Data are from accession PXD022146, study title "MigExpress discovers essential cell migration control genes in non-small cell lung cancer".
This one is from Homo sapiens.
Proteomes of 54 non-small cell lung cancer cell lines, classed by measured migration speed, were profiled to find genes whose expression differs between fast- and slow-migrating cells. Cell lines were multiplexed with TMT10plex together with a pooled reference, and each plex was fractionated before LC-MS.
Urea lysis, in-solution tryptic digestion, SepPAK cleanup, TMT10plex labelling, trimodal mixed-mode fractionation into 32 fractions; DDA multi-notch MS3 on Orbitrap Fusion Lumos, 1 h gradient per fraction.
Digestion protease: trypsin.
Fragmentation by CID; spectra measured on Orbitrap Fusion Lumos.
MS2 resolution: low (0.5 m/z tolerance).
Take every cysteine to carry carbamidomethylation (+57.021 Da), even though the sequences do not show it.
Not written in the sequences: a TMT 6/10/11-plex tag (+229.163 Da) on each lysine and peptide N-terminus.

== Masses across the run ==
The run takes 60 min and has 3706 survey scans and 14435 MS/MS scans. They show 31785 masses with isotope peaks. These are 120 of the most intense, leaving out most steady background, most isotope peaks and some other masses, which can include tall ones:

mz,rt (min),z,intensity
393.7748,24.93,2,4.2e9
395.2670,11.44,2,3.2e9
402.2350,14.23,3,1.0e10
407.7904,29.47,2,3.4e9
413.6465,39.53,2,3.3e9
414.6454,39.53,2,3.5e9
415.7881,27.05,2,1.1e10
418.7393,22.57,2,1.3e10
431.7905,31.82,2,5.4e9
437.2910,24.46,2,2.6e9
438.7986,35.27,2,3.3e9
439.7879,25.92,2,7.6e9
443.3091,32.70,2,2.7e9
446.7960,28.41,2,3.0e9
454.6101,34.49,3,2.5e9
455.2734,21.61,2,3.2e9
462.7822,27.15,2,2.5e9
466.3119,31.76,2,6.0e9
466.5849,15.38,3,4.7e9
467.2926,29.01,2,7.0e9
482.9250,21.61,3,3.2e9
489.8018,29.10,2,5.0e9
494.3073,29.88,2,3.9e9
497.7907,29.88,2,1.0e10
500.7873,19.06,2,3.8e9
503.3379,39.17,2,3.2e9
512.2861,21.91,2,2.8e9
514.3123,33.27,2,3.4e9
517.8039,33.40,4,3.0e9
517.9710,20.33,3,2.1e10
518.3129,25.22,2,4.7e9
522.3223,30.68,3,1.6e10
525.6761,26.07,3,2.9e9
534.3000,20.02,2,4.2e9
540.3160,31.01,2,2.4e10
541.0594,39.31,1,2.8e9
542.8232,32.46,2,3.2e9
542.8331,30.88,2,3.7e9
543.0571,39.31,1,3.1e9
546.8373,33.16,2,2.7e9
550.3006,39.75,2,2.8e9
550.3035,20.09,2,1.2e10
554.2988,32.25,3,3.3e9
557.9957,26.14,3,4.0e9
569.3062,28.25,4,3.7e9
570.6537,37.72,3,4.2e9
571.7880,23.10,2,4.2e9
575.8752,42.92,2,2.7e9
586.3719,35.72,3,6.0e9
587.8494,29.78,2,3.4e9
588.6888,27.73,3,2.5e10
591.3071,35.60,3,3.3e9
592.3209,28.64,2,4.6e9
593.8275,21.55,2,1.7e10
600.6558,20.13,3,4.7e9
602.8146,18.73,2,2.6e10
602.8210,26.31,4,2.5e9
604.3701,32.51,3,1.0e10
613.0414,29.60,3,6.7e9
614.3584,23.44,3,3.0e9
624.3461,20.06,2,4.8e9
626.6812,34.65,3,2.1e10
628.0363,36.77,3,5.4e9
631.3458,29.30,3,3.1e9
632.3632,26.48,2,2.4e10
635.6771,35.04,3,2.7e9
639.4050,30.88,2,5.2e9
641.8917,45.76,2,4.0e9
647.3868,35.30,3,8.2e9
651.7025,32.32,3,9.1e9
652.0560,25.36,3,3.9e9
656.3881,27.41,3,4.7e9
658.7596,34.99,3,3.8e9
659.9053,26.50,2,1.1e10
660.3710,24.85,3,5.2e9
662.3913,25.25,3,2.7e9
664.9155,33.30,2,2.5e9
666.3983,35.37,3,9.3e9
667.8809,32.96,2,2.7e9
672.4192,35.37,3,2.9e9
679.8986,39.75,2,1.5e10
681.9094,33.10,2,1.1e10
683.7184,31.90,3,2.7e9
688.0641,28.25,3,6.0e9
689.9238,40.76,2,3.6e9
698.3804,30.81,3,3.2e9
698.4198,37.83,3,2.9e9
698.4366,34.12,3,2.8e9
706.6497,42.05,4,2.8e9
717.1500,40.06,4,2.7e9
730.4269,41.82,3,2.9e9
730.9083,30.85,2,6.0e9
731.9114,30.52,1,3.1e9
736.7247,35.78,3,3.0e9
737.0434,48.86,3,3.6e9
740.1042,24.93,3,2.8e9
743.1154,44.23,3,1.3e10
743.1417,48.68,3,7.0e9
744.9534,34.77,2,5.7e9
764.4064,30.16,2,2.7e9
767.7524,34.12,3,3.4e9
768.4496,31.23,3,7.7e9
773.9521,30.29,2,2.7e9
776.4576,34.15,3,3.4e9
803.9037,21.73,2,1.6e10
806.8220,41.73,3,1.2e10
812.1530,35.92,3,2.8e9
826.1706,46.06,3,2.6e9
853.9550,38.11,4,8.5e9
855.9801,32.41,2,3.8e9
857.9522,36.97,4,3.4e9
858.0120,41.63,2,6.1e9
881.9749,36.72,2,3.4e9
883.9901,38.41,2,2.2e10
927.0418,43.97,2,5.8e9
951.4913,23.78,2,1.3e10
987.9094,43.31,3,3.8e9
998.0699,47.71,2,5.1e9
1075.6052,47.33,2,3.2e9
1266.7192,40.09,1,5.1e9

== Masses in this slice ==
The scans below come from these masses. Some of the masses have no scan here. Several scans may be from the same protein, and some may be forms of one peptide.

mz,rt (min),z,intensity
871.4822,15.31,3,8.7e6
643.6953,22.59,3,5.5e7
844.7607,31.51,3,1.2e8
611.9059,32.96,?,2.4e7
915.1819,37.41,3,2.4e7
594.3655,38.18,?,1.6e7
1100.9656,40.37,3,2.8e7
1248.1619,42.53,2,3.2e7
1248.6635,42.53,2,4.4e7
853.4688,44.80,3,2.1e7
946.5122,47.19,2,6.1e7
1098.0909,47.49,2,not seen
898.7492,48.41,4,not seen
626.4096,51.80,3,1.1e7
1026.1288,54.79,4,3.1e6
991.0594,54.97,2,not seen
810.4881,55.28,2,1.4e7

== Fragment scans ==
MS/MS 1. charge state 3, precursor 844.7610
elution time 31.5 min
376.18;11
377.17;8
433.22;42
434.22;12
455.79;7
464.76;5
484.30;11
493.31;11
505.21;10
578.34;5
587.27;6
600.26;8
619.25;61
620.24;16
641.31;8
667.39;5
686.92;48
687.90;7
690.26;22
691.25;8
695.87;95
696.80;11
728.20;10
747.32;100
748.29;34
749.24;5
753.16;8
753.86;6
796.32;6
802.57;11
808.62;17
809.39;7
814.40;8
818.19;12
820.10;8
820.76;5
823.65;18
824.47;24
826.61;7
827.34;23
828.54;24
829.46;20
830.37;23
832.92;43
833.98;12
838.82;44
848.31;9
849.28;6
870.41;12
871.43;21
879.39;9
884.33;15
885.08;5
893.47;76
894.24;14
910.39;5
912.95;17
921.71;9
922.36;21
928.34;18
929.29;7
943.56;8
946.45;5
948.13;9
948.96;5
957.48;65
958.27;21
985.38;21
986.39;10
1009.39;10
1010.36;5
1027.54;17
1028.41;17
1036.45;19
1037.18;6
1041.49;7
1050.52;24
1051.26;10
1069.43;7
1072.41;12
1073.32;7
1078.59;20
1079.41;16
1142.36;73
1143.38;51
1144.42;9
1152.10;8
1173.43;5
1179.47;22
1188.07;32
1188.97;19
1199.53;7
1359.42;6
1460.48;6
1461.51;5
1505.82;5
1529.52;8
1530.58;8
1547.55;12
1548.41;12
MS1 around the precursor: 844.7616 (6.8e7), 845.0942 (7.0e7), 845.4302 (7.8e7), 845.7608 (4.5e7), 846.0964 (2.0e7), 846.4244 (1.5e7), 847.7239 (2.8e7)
Leading candidate: FTYSVTVDGCTSHTGAWGK - 99%
Peaks accounted for:
ion	m/z
y1 +K	376.18
y2 +G	433.22
y3 +W	619.25
y4 +A	690.26
y5 +G	747.32
y6 +T	848.31
y7 +H	985.38
y7^2	493.31
y8 +S	1072.41
y9 +T	1173.43
y9^2	587.27
y10^2 +C	667.39
y11^2 +G	695.87
y12^2 +D	753.16
y16^2	946.45
y17^2 +Y	1028.41
y18^2 +T	1078.59
b1 +F	377.17
b3 +TY	641.31
b4 +S	728.20
b5 +V	827.34
b6 +T	928.34
b7 +V	1027.54
b8 +D	1142.36
b9 +G	1199.53
b9^2	600.26
b10 +C	1359.42
b11 +T	1460.48
b12 +S	1547.55
b14^2 +HT	893.47
b15^2 +G	922.36
b16^2 +A	957.48
b17^2 +W	1050.52
y6-H2O	830.37
y9-H2O^2	578.34
y11-H2O^2	686.92
y18-H2O^2	1069.43
b6-H2O	910.39
b7-H2O	1009.39
b14-H2O^2	884.33
b15-H2O^2	912.95
b17-H2O^2	1041.49
p-H2O^3	838.82
y2 13C	434.22
y3 13C	620.24
y4 13C	691.25
y5 13C	748.29
y6 13C	849.28
b6 13C	929.29
y7 13C	986.39
b7-H2O 13C	1010.36
y8 13C	1073.32
b8 13C	1143.38
b11 13C	1461.51
b12 13C	1548.41

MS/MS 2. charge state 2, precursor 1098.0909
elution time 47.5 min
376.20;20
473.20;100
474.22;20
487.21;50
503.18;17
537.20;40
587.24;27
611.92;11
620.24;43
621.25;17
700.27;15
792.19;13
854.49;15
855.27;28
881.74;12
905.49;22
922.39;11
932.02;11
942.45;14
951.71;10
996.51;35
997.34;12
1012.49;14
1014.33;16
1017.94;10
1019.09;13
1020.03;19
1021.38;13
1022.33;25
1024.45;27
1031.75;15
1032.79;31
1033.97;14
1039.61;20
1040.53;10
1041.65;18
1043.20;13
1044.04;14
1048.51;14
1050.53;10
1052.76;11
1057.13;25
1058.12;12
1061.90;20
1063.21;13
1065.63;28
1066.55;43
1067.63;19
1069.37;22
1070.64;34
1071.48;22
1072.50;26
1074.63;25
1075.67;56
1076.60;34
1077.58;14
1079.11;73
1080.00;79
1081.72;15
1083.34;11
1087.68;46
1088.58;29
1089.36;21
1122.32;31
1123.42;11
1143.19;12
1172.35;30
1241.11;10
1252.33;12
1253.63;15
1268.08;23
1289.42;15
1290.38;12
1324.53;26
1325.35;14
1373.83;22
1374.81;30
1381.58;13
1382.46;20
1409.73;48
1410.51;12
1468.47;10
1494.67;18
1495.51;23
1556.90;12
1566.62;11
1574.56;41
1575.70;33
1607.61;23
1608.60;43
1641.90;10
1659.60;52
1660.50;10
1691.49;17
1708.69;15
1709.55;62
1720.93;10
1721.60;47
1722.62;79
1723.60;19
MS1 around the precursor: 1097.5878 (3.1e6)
Leading candidate: GWFPSSMTEEILNPK at M+1 - 99%
Peaks accounted for:
ion	m/z
y1 +K	376.20
y3 +NP	587.24
y4 +L	700.27
y6 +EI	942.45
y8 +TE	1172.35
y12	1574.56
b3 +GWF	620.24
b7	1022.33
b9 +TE	1252.33
b10 +E	1381.58
b11 +I	1494.67
b12 +L	1607.61
y2 or b2	473.20
y13 or b13	1721.60
b3 13C	621.25
y12 13C	1575.70

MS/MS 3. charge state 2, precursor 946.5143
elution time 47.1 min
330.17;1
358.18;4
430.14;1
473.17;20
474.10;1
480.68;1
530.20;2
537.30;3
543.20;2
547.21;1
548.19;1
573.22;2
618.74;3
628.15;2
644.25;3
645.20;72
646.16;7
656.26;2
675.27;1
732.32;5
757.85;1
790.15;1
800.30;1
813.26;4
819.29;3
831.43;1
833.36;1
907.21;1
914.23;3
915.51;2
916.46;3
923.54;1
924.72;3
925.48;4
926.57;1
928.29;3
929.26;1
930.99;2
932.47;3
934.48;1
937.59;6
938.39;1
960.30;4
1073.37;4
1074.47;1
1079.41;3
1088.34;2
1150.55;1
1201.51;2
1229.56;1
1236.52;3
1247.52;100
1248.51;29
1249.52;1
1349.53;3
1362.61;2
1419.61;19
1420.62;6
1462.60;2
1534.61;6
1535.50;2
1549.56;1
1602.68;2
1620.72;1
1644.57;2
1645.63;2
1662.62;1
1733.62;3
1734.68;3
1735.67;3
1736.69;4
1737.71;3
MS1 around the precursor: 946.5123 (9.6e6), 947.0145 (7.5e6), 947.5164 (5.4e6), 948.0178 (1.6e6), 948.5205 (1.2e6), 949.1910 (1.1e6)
Leading candidate: QDGDPAFLYLLSAPR - 99%
Peaks accounted for:
ion	m/z
y4	430.14
y5 +L	543.20
y6 +L	656.26
y7 +Y	819.29
y8 +L	932.47
y9 +F	1079.41
y11 +PA	1247.52
y13 +GD	1419.61
y14 +D	1534.61
b1 +Q	358.18
b2 +D	473.17
b3 +G	530.20
b4 +D	645.20
b6 +PA	813.26
b7 +F	960.30
b8 +L	1073.37
b9 +Y	1236.52
b10 +L	1349.53
b11 +L	1462.60
b13 +SA	1620.72
p-H2O^2	937.59
b2 13C	474.10
b4 13C	646.16
b8 13C	1074.47
y11 13C	1248.51
y13 13C	1420.62
y14 13C	1535.50

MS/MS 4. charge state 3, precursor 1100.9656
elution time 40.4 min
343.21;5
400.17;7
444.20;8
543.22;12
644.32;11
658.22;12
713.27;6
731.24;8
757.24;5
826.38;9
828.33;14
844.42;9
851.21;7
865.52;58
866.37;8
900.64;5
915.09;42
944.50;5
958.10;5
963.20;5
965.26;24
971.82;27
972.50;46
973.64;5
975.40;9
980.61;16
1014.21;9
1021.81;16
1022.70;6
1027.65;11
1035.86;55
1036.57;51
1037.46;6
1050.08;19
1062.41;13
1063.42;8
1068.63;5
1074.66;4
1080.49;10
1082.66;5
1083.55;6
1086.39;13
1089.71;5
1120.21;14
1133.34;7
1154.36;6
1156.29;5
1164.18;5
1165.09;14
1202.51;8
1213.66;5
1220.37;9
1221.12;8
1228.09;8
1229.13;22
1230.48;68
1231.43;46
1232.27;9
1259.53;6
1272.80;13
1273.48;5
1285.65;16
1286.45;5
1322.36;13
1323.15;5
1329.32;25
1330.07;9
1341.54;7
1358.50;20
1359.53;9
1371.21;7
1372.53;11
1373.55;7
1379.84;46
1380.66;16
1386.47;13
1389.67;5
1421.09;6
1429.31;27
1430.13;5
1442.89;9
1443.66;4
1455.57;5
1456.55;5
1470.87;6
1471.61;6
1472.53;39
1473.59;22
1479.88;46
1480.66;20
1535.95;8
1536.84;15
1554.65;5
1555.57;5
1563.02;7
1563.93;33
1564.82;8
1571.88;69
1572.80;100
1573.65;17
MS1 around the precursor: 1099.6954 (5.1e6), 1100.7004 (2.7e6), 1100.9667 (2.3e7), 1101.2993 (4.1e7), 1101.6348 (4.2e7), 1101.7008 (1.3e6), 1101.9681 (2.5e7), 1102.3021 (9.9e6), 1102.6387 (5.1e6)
Leading candidate: LTVTSLQETGLKVNQPASFAVQLNGAR - 99%
Peaks accounted for:
ion	m/z
y6	658.22
y7 +V	757.24
y8 +A	828.33
y9 +F	975.40
y10 +S	1062.41
y11 +A	1133.34
y12 +P	1230.48
y13 +Q	1358.50
y14 +N	1472.53
y15 +V	1571.88
y16^2 +K	965.26
y17^2 +L	1021.81
y18^2 +G	1050.08
y20^2 +ET	1165.09
y21^2 +Q	1229.13
y22^2 +L	1285.65
y23^2 +S	1329.32
y24^2 +T	1379.84
y25^2 +V	1429.31
y26^2 +T	1479.88
b1 +L	343.21
b2 +T	444.20
b3 +V	543.22
b4 +T	644.32
b5 +S	731.24
b6 +L	844.42
b7 +Q	972.50
b9 +ET	1202.51
b10 +G	1259.53
b11 +L	1372.53
b12^2 +K	865.52
b13^2 +V	915.09
b14^2 +N	971.82
b15^2 +Q	1035.86
b17^2 +PA	1120.21
b20^2 +SFA	1272.80
b21^2 +V	1322.36
b22^2 +Q	1386.47
b23^2 +L	1442.89
b26^2 +NGA	1563.93
b5-H2O	713.27
b6-H2O	826.38
b8-H2O	1083.55
b7 13C	973.64
y10 13C	1063.42
y12 13C	1231.43
y13 13C	1359.53
b11 13C	1373.55
y14 13C	1473.59

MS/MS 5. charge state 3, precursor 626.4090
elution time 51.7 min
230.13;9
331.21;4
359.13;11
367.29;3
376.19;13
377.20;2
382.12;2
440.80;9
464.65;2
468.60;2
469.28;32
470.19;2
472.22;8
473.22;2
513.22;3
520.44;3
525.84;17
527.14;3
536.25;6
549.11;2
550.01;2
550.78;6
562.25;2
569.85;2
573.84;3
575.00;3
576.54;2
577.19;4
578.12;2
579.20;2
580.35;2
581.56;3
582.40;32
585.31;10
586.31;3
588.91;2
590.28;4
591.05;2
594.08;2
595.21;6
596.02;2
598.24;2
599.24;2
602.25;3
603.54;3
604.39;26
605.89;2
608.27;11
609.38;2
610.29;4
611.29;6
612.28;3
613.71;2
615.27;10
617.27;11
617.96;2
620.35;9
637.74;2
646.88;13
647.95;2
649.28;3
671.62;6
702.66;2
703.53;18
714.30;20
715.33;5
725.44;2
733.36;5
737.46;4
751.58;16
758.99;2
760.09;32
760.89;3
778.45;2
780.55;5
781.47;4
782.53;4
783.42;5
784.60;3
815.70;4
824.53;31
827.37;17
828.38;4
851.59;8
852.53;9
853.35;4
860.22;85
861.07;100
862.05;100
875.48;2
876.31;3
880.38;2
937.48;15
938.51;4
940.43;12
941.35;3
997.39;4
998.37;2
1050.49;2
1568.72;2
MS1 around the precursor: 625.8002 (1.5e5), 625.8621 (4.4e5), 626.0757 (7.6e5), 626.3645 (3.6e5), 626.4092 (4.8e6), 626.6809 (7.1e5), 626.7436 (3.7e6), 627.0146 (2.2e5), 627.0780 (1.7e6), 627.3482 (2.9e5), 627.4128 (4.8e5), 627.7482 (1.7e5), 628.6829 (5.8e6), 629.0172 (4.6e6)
Leading candidate: ELLELLGFKK - 99%
Peaks accounted for:
ion	m/z
y1 +K	376.19
y2 +K	733.36
y2^2	367.29
y3^2 +F	440.80
y4 +G	937.48
y5^2 +L	525.84
y6^2 +L	582.40
y7^2 +E	646.88
y8^2 +L	703.53
y9^2 +L	760.09
b1 +E	359.13
b2 +L	472.22
b3 +L	585.31
b4 +E	714.30
b5 +L	827.37
b6 +L	940.43
b7 +G	997.39
b9^2 +FK	751.58
a1	331.21
y8^3 or y4^2	469.28
p-H2O^3	620.35
y1 13C	377.20
b2 13C	473.22
b3 13C	586.31
b4 13C	715.33
b5 13C	828.38
y4 13C	938.51
b6 13C	941.35
b7 13C	998.37

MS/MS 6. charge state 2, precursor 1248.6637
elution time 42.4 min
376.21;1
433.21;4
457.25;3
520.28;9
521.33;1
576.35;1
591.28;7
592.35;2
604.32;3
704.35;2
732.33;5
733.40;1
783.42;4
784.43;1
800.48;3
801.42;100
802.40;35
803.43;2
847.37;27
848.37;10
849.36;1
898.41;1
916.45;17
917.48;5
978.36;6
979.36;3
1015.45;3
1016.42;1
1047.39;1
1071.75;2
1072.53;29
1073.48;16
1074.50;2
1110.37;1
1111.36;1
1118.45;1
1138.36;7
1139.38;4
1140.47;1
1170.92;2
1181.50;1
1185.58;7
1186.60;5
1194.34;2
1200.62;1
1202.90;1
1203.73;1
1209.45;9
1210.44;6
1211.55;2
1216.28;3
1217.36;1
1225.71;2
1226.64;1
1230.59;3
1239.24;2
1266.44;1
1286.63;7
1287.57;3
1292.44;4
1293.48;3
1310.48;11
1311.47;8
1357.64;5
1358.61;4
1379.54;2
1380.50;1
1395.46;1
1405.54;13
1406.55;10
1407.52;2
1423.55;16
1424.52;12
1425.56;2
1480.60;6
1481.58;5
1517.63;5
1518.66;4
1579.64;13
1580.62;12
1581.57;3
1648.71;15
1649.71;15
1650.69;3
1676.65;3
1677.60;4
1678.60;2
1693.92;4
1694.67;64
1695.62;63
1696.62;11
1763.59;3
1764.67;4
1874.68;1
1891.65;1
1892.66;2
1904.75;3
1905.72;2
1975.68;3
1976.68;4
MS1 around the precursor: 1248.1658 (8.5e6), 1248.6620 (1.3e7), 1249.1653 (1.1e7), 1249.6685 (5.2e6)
Leading candidate: VQFQDMCATIGVDPLASGK at M+1 - 99%
Peaks accounted for:
ion	m/z
y1 +K	376.21
y2 +G	433.21
y3 +S	520.28
y4 +A	591.28
y6 +PL	801.42
y7 +D	916.45
y8 +V	1015.45
y9 +G	1072.53
y10 +I	1185.58
y11 +T	1286.63
y12 +A	1357.64
y13 +C	1517.63
y14 +M	1648.71
b2 +VQ	457.25
b3 +F	604.32
b4 +Q	732.33
b5 +D	847.37
b6 +M	978.36
b7 +C	1138.36
b8 +A	1209.45
b9 +T	1310.48
b10 +I	1423.55
b11 +G	1480.60
b12 +V	1579.64
b13 +D	1694.67
b15 +PL	1904.75
y6-H2O	783.42
b9-H2O	1292.44
b10-H2O	1405.54
b13-H2O	1676.65
b13-NH3	1677.60
y3 13C	521.33
y4 13C	592.35
b4 13C	733.40
y6 13C	802.40
b5 13C	848.37
y7 13C	917.48
b6 13C	979.36
y8 13C	1016.42
y9 13C	1073.48
b7 13C	1139.38
y10 13C	1186.60
b8 13C	1210.44
y11 13C	1287.57
b9 13C	1311.47
y12 13C	1358.61
b10 13C	1424.52
b11 13C	1481.58
y13 13C	1518.66
b12 13C	1580.62
y14 13C	1649.71
b13-NH3 13C	1678.60
b13 13C	1695.62
b15 13C	1905.72

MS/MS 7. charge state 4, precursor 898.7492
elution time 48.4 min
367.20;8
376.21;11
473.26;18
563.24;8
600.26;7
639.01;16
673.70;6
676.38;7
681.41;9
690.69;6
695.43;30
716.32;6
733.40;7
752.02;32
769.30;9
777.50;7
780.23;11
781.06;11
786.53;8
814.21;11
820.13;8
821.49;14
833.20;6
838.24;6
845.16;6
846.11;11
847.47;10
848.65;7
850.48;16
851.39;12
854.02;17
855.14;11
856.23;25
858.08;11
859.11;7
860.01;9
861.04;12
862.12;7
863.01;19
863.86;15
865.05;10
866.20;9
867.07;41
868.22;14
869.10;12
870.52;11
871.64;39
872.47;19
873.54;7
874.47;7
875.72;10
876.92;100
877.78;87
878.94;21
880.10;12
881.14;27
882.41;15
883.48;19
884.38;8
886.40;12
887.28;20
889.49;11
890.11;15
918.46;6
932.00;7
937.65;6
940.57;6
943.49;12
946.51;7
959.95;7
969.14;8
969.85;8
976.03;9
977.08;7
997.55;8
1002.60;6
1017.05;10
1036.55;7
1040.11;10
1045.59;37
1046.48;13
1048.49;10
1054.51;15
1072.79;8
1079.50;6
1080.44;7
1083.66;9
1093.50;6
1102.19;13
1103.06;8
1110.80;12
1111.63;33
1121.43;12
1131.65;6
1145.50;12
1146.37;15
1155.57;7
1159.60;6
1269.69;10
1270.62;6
Leading candidate: DKPSVFSGLLGFEDNFSSMNLDKK - 99%
Peaks accounted for:
ion	m/z
y1 +K	376.21
y2 +K	733.40
y13^2	1017.05
y14^2 +G	1045.59
y15^2 +L	1102.19
b4	886.40
b8^2	639.01
b9^2 +L	695.43
b10^2 +L	752.02
b12^2 +GF	854.02
b13^2 +E	918.46
b14^2 +D	976.03

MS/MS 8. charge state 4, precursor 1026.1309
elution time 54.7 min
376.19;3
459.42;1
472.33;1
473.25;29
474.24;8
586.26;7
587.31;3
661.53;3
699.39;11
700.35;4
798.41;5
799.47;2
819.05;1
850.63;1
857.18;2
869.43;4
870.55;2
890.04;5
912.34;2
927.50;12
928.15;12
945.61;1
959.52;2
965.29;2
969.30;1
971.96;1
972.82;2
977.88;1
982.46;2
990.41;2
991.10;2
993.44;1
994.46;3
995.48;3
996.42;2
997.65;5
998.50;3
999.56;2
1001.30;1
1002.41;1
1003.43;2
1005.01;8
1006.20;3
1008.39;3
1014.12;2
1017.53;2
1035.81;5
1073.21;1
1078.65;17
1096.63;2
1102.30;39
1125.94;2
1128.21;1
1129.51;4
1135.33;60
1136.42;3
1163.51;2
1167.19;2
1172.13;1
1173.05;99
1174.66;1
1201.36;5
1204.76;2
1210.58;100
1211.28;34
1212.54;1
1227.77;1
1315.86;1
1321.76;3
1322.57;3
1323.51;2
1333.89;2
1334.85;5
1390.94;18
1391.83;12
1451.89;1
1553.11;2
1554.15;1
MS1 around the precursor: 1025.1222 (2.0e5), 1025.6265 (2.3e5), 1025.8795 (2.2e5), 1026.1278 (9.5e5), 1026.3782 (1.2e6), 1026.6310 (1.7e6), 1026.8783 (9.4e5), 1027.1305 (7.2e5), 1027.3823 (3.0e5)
Leading candidate: NDEELNKLLGKVTIAQGGVLPNIQAVLLPK - 99%
Peaks accounted for:
ion	m/z
y1 +K	376.19
y2 +P	473.25
y3 +L	586.26
y4 +L	699.39
y5 +V	798.41
y6 +A	869.43
y7 +Q	997.65
y10 +PNI	1321.76
y10^2	661.53
b15^2	1163.51
b20^2	1390.94
b20^3	927.50
b24^3	1078.65
b25^3 +A	1102.30
b26^3 +V	1135.33
b27^3 +L	1173.05
b28^3 +L	1210.58
y2 13C	474.24
y3 13C	587.31
y4 13C	700.35
y5 13C	799.47
y6 13C	870.55
y7 13C	998.50

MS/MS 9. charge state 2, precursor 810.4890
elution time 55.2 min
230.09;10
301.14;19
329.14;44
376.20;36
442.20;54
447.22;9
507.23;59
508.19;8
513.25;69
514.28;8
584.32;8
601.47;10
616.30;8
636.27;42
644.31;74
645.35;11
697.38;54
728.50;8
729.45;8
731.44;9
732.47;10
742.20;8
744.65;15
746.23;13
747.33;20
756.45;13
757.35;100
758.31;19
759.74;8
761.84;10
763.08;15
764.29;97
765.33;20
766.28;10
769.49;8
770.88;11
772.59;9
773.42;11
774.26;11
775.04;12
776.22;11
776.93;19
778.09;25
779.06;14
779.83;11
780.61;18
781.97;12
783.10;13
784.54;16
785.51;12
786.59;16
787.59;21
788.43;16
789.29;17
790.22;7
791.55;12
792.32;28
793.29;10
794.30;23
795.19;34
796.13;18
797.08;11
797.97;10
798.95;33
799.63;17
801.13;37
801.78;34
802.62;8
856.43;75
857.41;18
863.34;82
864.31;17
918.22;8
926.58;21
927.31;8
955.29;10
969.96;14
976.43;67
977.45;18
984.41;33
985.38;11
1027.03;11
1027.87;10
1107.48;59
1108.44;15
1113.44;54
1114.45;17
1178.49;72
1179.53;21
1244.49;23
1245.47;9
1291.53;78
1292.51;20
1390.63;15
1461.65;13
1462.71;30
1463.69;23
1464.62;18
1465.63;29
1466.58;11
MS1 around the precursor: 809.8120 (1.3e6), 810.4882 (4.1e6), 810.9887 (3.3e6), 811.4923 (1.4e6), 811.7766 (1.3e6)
Leading candidate: VLAMLVQEMK - 99%
Peaks accounted for:
ion	m/z
y1 +K	376.20
y2 +M	507.23
y3 +E	636.27
y4 +Q	764.29
y5 +V	863.34
y6 +L	976.43
y7 +M	1107.48
y8 +A	1178.49
y9 +L	1291.53
b1 +V	329.14
b2 +L	442.20
b3 +A	513.25
b4 +M	644.31
b5 +L	757.35
b6 +V	856.43
b7 +Q	984.41
b8 +E	1113.44
b9 +M	1244.49
a1	301.14
a4	616.30
p-H2O^2	801.13
y2 13C	508.19
b3 13C	514.28
b4 13C	645.35
b5 13C	758.31
y4 13C	765.33
b6 13C	857.41
y5 13C	864.31
y6 13C	977.45
b7 13C	985.38
y7 13C	1108.44
b8 13C	1114.45
y8 13C	1179.53
b9 13C	1245.47
y9 13C	1292.51

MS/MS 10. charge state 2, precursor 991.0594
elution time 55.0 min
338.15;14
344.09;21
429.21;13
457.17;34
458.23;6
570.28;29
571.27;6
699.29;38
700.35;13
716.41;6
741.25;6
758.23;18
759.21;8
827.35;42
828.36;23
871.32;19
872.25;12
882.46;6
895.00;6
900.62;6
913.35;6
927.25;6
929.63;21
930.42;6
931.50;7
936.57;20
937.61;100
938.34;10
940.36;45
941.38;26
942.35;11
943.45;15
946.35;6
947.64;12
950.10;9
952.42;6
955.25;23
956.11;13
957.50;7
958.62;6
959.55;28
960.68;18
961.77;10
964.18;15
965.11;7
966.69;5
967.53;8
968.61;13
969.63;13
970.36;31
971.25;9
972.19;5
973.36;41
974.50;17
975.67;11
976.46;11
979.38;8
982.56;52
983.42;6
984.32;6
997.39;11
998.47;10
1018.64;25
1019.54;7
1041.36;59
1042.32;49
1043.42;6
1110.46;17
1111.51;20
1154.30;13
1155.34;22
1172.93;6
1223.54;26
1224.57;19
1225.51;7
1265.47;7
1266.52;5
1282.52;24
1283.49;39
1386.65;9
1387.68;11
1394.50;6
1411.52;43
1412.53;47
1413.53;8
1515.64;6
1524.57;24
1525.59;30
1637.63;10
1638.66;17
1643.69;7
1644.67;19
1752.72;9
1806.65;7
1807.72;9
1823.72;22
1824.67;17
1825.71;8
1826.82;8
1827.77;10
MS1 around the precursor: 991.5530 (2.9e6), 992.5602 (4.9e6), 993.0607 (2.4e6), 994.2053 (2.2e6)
Leading candidate: NLIEQIGLLYQEYR - 99%
Peaks accounted for:
ion	m/z
y2 +YR	338.15
y5 +YQE	758.23
y6 +L	871.32
y7 +L	984.32
y8 +G	1041.36
y10 +QI	1282.52
y11 +E	1411.52
y12 +I	1524.57
y13 +L	1637.63
b1 +N	344.09
b2 +L	457.17
b3 +I	570.28
b4 +E	699.29
b5 +Q	827.35
b6 +I	940.36
b7 +G	997.39
b8 +L	1110.46
b9 +L	1223.54
b10 +Y	1386.65
b12 +QE	1643.69
y5-NH3	741.25
y10-NH3	1265.47
y11-NH3	1394.50
b7-H2O	979.38
a2	429.21
b2 13C	458.23
b3 13C	571.27
b4 13C	700.35
y5 13C	759.21
b5 13C	828.36
y6 13C	872.25
b6 13C	941.38
y8 13C	1042.32
b9 13C	1224.57
y10-NH3 13C	1266.52
y11 13C	1412.53

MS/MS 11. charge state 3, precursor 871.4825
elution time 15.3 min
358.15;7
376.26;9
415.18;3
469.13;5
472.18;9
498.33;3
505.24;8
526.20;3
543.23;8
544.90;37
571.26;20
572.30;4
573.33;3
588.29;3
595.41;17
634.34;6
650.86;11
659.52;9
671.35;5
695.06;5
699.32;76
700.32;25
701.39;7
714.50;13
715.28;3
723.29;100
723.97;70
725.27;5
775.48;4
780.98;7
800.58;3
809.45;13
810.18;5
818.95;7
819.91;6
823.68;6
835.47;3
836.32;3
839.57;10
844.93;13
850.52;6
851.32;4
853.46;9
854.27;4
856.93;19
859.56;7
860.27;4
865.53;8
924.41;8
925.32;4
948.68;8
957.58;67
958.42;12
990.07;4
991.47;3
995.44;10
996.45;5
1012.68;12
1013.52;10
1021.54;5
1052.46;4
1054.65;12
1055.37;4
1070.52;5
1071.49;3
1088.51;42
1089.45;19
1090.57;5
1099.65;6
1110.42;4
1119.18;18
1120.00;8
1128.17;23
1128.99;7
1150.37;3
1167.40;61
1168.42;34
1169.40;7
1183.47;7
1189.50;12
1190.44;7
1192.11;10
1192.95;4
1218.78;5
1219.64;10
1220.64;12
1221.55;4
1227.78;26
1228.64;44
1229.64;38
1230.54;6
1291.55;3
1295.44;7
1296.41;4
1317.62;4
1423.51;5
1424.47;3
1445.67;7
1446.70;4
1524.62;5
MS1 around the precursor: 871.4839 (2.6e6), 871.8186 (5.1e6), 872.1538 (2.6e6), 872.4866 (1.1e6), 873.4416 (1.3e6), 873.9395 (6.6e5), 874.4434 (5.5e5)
Leading candidate: QGGVQPQAGDGAQTPKEEK - 99%
Peaks accounted for:
ion	m/z
y1 +K	376.26
y2 +E	505.24
y3 +E	634.34
y4 +K	991.47
y5 +P	1088.51
y5^2	544.90
y6 +T	1189.50
y6^2	595.41
y7 +Q	1317.62
y7^2	659.52
y9 +GA	1445.67
y9^2	723.29
y10^2 +D	780.98
y11^2 +G	809.45
y12^2 +A	844.93
y14^2 +PQ	957.58
y15^2 +Q	1021.54
y17^2 +GV	1099.65
y18^2 +G	1128.17
b2 +QG	415.18
b3 +G	472.18
b4 +V	571.26
b5 +Q	699.32
b7 +PQ	924.41
b8 +A	995.44
b9 +G	1052.46
b10 +D	1167.40
b12 +GA	1295.44
b13 +Q	1423.51
b14 +T	1524.62
b16^2 +PK	990.07
b17^2 +E	1054.65
y5-H2O	1070.52
y16^3 or y9-H2O^2	714.50
b18^2 or y18-H2O^2	1119.18
p-H2O^3	865.53
b4 13C	572.30
b5 13C	700.32
b7 13C	925.32
b8 13C	996.45
y5 13C	1089.45
b10 13C	1168.42
y6 13C	1190.44
b12 13C	1296.41
b13 13C	1424.47
y9 13C	1446.70

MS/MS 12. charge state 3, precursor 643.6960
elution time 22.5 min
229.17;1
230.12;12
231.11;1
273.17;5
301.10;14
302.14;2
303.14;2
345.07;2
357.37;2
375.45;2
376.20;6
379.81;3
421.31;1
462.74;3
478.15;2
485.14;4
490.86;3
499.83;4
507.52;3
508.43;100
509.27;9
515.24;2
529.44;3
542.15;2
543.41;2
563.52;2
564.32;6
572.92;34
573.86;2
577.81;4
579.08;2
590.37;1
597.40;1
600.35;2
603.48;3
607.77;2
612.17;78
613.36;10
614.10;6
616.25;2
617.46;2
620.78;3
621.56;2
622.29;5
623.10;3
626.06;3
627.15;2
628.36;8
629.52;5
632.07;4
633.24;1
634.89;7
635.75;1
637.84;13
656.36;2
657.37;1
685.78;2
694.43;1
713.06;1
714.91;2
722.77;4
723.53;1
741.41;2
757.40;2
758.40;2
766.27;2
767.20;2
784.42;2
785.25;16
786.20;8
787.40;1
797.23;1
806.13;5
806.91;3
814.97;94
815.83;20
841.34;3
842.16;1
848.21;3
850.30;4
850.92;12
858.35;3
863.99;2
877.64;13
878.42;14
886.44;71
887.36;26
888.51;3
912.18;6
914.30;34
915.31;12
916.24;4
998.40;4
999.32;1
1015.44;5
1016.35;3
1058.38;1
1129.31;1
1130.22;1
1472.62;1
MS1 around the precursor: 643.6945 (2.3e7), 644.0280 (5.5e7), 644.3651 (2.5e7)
Leading candidate: APSGNEEPCLLKR - 99%
Peaks accounted for:
ion	m/z
y4^2	379.81
y6 +PC	1015.44
y6^2	508.43
y7^2 +E	572.92
y10^2 +GNE	722.77
y12^2 +PS	814.97
b1 +A	301.10
b3 +PS	485.14
b4 +G	542.15
b5 +N	656.36
b6 +E	785.25
b7 +E	914.30
b12^2	878.42
y2-NH3	515.24
a1	273.17
b5 13C	657.37
b6 13C	786.20
b7 13C	915.31
y6 13C	1016.35

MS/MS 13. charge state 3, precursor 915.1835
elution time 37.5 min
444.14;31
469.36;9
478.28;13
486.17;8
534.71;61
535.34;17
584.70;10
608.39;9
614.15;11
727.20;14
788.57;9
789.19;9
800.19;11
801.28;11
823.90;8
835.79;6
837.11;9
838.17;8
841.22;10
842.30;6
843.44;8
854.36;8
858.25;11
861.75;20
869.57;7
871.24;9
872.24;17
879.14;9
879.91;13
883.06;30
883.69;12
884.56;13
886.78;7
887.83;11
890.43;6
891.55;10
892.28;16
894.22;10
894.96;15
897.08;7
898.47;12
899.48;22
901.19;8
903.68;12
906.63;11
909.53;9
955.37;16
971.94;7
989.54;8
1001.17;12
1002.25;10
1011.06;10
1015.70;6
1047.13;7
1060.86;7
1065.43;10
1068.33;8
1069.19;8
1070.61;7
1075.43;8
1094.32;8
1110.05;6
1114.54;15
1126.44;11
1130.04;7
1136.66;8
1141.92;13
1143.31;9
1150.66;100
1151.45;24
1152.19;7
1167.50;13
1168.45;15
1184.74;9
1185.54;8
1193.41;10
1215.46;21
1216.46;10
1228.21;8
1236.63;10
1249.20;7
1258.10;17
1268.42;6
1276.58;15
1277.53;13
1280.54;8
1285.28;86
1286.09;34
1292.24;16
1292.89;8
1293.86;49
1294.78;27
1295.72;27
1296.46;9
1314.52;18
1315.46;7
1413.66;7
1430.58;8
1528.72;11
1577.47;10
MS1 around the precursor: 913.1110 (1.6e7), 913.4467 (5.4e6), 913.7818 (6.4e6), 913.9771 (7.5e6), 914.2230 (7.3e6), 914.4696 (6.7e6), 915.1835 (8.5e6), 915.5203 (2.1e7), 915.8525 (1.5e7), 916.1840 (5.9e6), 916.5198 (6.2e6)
Leading candidate: QQQLNNLVYVVTNQAKPGDR - 99%
Peaks accounted for:
ion	m/z
y4	444.14
y8	1114.54
y9 +T	1215.46
y9^2	608.39
y10 +V	1314.52
y11 +V	1413.66
y12^2 +Y	789.19
y14^2 +LV	894.96
y17^2 +LNN	1065.43
y19^2 +QQ	1193.41
b2 +QQ	486.17
b3 +Q	614.15
b4 +L	727.20
b5 +N	841.22
b6 +N	955.37
b7 +L	1068.33
b7^2	534.71
b8 +V	1167.50
b11 +YVV	1528.72
b15^2	971.94
b16^2 +K	1150.66
b19^2 +PGD	1285.28
y6-H2O	854.36
y6 or b13^2	872.24
b5 13C	842.30
y9 13C	1216.46
y10 13C	1315.46

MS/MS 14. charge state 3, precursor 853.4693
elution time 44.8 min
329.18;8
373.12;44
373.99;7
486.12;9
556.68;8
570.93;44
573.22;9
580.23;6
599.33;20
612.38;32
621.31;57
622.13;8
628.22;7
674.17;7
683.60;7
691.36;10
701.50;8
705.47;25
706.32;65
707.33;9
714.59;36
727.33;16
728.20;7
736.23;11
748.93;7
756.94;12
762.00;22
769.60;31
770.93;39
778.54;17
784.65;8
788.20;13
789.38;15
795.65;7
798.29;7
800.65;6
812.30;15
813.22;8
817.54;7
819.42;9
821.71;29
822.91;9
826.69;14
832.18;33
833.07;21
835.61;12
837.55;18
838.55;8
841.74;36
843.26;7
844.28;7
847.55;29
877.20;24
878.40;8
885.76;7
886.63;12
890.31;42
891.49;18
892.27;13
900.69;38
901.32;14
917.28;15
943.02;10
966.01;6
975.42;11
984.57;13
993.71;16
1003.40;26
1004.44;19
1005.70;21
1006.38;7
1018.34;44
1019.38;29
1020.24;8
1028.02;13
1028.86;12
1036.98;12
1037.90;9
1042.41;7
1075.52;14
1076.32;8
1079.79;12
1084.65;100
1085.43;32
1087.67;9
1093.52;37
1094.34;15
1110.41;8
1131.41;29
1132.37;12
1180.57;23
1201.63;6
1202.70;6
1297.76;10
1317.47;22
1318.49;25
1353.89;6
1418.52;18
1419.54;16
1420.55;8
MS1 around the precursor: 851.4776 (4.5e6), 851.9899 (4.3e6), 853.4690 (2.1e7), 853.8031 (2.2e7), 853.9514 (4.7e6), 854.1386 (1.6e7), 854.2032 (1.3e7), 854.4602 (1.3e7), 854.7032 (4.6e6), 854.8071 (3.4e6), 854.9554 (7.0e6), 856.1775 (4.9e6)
Leading candidate: VLGEVYLHTWITENTSIPTR - 99%
Peaks accounted for:
ion	m/z
y3 +PTR	373.12
y4 +I	486.12
y5 +S	573.22
y6 +T	674.17
y7 +N	788.20
y8 +E	917.28
y9 +T	1018.34
y10 +I	1131.41
y11 +W	1317.47
y12 +T	1418.52
y13^2 +H	778.54
y16^2 +VYL	966.01
y18^3 +GE	706.32
b4	628.22
b5 +V	727.33
b6 +Y	890.31
b7 +L	1003.40
b8^2 +H	570.93
b9^2 +T	621.31
b10^2 +W	714.59
b11^2 +I	770.93
b13^2 +TE	885.76
b14^2 +N	943.02
b15^2 +T	993.71
b16^2 +S	1036.98
b17^2 +I	1093.52
b11-H2O^2	762.00
b12-H2O^2	812.30
b15-H2O^2	984.57
b16-H2O^2	1028.02
b17-H2O^2	1084.65
a7	975.42
p-H2O^3	847.55
y3 13C	373.99
b5 13C	728.20
b6 13C	891.49
b7 13C	1004.44
y9 13C	1019.38
y10 13C	1132.37
y12 13C	1419.54

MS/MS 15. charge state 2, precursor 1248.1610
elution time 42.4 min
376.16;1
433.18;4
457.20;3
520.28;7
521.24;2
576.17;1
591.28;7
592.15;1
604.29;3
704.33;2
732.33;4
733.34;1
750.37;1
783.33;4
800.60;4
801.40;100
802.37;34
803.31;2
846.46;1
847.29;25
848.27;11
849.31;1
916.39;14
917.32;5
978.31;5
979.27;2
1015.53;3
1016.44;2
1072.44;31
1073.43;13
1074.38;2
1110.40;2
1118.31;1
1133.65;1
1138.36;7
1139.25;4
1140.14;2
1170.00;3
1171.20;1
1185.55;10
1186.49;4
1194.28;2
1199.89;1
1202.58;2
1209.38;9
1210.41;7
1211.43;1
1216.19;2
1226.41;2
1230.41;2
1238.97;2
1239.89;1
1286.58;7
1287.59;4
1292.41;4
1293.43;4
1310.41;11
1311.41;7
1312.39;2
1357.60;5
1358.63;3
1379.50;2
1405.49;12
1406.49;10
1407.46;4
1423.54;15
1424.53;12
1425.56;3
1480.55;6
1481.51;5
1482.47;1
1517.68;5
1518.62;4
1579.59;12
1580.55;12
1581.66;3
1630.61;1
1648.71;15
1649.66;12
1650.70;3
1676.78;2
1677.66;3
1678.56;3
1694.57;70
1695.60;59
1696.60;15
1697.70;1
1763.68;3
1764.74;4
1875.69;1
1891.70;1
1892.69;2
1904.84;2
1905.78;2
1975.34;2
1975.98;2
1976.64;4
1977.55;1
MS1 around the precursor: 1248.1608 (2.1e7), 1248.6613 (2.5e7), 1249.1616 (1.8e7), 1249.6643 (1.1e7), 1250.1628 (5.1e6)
Leading candidate: VQFQDMCATIGVDPLASGK - 99%
Peaks accounted for:
ion	m/z
y1 +K	376.16
y2 +G	433.18
y3 +S	520.28
y4 +A	591.28
y6 +PL	801.40
y7 +D	916.39
y8 +V	1015.53
y9 +G	1072.44
y10 +I	1185.55
y11 +T	1286.58
y12 +A	1357.60
y13 +C	1517.68
y14 +M	1648.71
b2 +VQ	457.20
b3 +F	604.29
b4 +Q	732.33
b5 +D	847.29
b6 +M	978.31
b7 +C	1138.36
b8 +A	1209.38
b9 +T	1310.41
b10 +I	1423.54
b11 +G	1480.55
b12 +V	1579.59
b13 +D	1694.57
b15 +PL	1904.84
y6-H2O	783.33
b9-H2O	1292.41
b9-NH3	1293.43
b10-H2O	1405.49
b13-H2O	1676.78
b13-NH3	1677.66
y3 13C	521.24
y4 13C	592.15
b4 13C	733.34
y6 13C	802.37
b5 13C	848.27
y7 13C	917.32
b6 13C	979.27
y8 13C	1016.44
y9 13C	1073.43
b7 13C	1139.25
y10 13C	1186.49
b8 13C	1210.41
y11 13C	1287.59
b9 13C	1311.41
y12 13C	1358.63
b10 13C	1424.53
b11 13C	1481.51
y13 13C	1518.62
b12 13C	1580.55
y14 13C	1649.66
b13-NH3 13C	1678.56
b13 13C	1695.60
b15 13C	1905.78

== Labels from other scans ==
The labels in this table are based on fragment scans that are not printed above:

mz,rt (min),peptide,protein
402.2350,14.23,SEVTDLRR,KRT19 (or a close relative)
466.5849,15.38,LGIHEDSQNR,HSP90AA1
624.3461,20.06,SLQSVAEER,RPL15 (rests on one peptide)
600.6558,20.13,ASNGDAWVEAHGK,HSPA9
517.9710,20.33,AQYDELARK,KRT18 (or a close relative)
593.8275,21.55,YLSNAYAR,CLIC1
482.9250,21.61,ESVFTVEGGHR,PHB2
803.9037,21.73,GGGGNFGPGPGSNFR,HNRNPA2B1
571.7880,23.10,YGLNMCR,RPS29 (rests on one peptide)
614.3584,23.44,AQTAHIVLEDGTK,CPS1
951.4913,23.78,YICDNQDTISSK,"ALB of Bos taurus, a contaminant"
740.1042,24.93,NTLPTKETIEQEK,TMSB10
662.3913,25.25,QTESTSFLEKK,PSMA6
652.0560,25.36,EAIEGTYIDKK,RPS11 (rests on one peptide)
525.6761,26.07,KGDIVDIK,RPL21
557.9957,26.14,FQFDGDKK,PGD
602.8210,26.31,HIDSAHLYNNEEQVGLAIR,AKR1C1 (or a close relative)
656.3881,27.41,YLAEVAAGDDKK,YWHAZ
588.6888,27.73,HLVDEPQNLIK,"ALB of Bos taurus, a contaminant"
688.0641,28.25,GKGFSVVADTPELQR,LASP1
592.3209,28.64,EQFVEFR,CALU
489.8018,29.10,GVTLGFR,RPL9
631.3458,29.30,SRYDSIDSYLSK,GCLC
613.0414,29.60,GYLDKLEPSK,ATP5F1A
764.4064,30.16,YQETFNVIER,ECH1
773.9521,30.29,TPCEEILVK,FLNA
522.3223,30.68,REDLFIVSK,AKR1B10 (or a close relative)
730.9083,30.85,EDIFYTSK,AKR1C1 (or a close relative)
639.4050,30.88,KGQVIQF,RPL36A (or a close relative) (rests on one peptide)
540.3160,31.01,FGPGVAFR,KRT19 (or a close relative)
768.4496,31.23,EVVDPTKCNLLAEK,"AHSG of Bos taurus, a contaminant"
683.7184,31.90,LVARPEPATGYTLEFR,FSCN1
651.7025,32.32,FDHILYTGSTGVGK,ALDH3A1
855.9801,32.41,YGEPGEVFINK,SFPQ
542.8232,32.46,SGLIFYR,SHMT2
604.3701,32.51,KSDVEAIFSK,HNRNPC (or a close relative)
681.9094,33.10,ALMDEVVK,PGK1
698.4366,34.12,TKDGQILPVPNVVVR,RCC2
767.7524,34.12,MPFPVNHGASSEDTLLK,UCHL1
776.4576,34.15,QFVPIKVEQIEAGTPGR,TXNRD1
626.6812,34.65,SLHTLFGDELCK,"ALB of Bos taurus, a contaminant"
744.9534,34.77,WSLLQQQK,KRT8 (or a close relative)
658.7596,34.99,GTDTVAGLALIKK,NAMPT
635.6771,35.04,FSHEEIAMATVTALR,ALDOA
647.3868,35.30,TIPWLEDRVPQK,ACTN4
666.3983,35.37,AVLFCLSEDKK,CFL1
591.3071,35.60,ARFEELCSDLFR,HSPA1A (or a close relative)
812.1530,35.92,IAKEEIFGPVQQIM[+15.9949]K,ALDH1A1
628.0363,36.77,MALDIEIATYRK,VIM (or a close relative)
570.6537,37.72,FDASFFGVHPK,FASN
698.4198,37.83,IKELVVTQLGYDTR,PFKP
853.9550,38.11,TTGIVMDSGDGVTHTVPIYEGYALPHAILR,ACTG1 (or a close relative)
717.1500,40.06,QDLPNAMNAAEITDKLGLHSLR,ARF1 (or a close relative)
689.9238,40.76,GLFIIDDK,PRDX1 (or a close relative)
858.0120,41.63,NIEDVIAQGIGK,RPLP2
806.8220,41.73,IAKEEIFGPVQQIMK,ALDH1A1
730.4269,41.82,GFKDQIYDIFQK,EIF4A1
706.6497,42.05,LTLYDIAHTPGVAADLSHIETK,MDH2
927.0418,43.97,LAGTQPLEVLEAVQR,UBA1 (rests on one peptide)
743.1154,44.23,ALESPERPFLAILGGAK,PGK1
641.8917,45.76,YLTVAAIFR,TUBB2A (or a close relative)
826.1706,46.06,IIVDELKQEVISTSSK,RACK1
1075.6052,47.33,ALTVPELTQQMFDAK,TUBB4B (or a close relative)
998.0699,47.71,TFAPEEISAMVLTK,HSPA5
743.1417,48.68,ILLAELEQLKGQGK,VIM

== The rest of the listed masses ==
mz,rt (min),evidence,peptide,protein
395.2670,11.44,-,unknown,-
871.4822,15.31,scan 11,QGGVQPQAGDGAQTPKEEK,TRIM56
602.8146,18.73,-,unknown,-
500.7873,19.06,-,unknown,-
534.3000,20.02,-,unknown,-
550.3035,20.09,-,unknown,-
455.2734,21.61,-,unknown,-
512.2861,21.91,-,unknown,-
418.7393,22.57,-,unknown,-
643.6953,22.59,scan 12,APSGNEEPCLLKR,FLNC
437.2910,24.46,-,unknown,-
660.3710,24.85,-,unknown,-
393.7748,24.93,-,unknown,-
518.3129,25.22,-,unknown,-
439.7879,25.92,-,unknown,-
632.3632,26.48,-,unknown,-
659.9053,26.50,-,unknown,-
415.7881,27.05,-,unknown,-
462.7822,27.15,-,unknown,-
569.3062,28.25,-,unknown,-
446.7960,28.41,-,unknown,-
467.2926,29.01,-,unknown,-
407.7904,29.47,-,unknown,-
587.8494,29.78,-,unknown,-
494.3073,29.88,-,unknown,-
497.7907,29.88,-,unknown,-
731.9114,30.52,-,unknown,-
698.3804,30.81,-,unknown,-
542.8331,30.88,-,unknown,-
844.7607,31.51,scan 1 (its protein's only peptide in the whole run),FTYSVTVDGCTSHTGAWGK,COL1A1 (rests on one peptide)
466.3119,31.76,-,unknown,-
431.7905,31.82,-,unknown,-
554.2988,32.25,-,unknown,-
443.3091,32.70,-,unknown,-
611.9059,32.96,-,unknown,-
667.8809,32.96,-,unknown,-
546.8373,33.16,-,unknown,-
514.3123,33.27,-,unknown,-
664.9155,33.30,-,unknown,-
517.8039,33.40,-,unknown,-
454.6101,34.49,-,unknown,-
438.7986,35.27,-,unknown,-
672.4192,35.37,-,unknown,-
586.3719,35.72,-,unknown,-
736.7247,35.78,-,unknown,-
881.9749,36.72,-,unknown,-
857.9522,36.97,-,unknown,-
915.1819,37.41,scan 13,QQQLNNLVYVVTNQAKPGDR,GSTCD
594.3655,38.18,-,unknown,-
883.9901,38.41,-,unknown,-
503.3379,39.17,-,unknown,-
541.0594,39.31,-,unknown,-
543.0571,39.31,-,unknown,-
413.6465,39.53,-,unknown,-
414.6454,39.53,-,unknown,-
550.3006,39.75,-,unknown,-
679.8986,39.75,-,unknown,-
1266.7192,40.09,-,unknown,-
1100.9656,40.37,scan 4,LTVTSLQETGLKVNQPASFAVQLNGAR,FLNC
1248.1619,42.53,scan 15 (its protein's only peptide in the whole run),VQFQDMCATIGVDPLASGK,SNF8 (rests on one peptide)
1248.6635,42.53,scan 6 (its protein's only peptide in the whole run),VQFQDMCATIGVDPLASGK at M+1,SNF8 (rests on one peptide)
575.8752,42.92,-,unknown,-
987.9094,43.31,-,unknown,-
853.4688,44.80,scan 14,VLGEVYLHTWITENTSIPTR,GTF3C4
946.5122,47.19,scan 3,QDGDPAFLYLLSAPR,SHARPIN
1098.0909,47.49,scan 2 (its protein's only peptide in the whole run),GWFPSSMTEEILNPK at M+1,NGEF (rests on one peptide)
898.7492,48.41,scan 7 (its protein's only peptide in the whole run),DKPSVFSGLLGFEDNFSSMNLDKK,OCRL (rests on one peptide)
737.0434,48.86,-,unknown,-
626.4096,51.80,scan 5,ELLELLGFKK,GSTCD
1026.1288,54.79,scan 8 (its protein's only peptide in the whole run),NDEELNKLLGKVTIAQGGVLPNIQAVLLPK,H2AC7 (or a close relative) (rests on one peptide)
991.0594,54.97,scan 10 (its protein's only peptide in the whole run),NLIEQIGLLYQEYR,NGEF (rests on one peptide)
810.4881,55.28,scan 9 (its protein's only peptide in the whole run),VLAMLVQEMK,SETD1A (rests on one peptide)

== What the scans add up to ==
- Scans 2 and 10: 2 peptides of Ephexin-1 (NGEF, Q8N5V2). These scans cover residues 170-183 and 661-675 of its 710 residues.
- Scans 4 and 12: 2 peptides of Filamin-C (FLNC, Q14315). These scans cover residues 1983-1995 and 2411-2437 of its 2725 residues.
- Scans 5 and 13: 2 peptides of Glutathione S-transferase C-terminal domain-containing protein (GSTCD, Q8NEC7). These scans cover residues 125-134 and 425-444 of its 633 residues.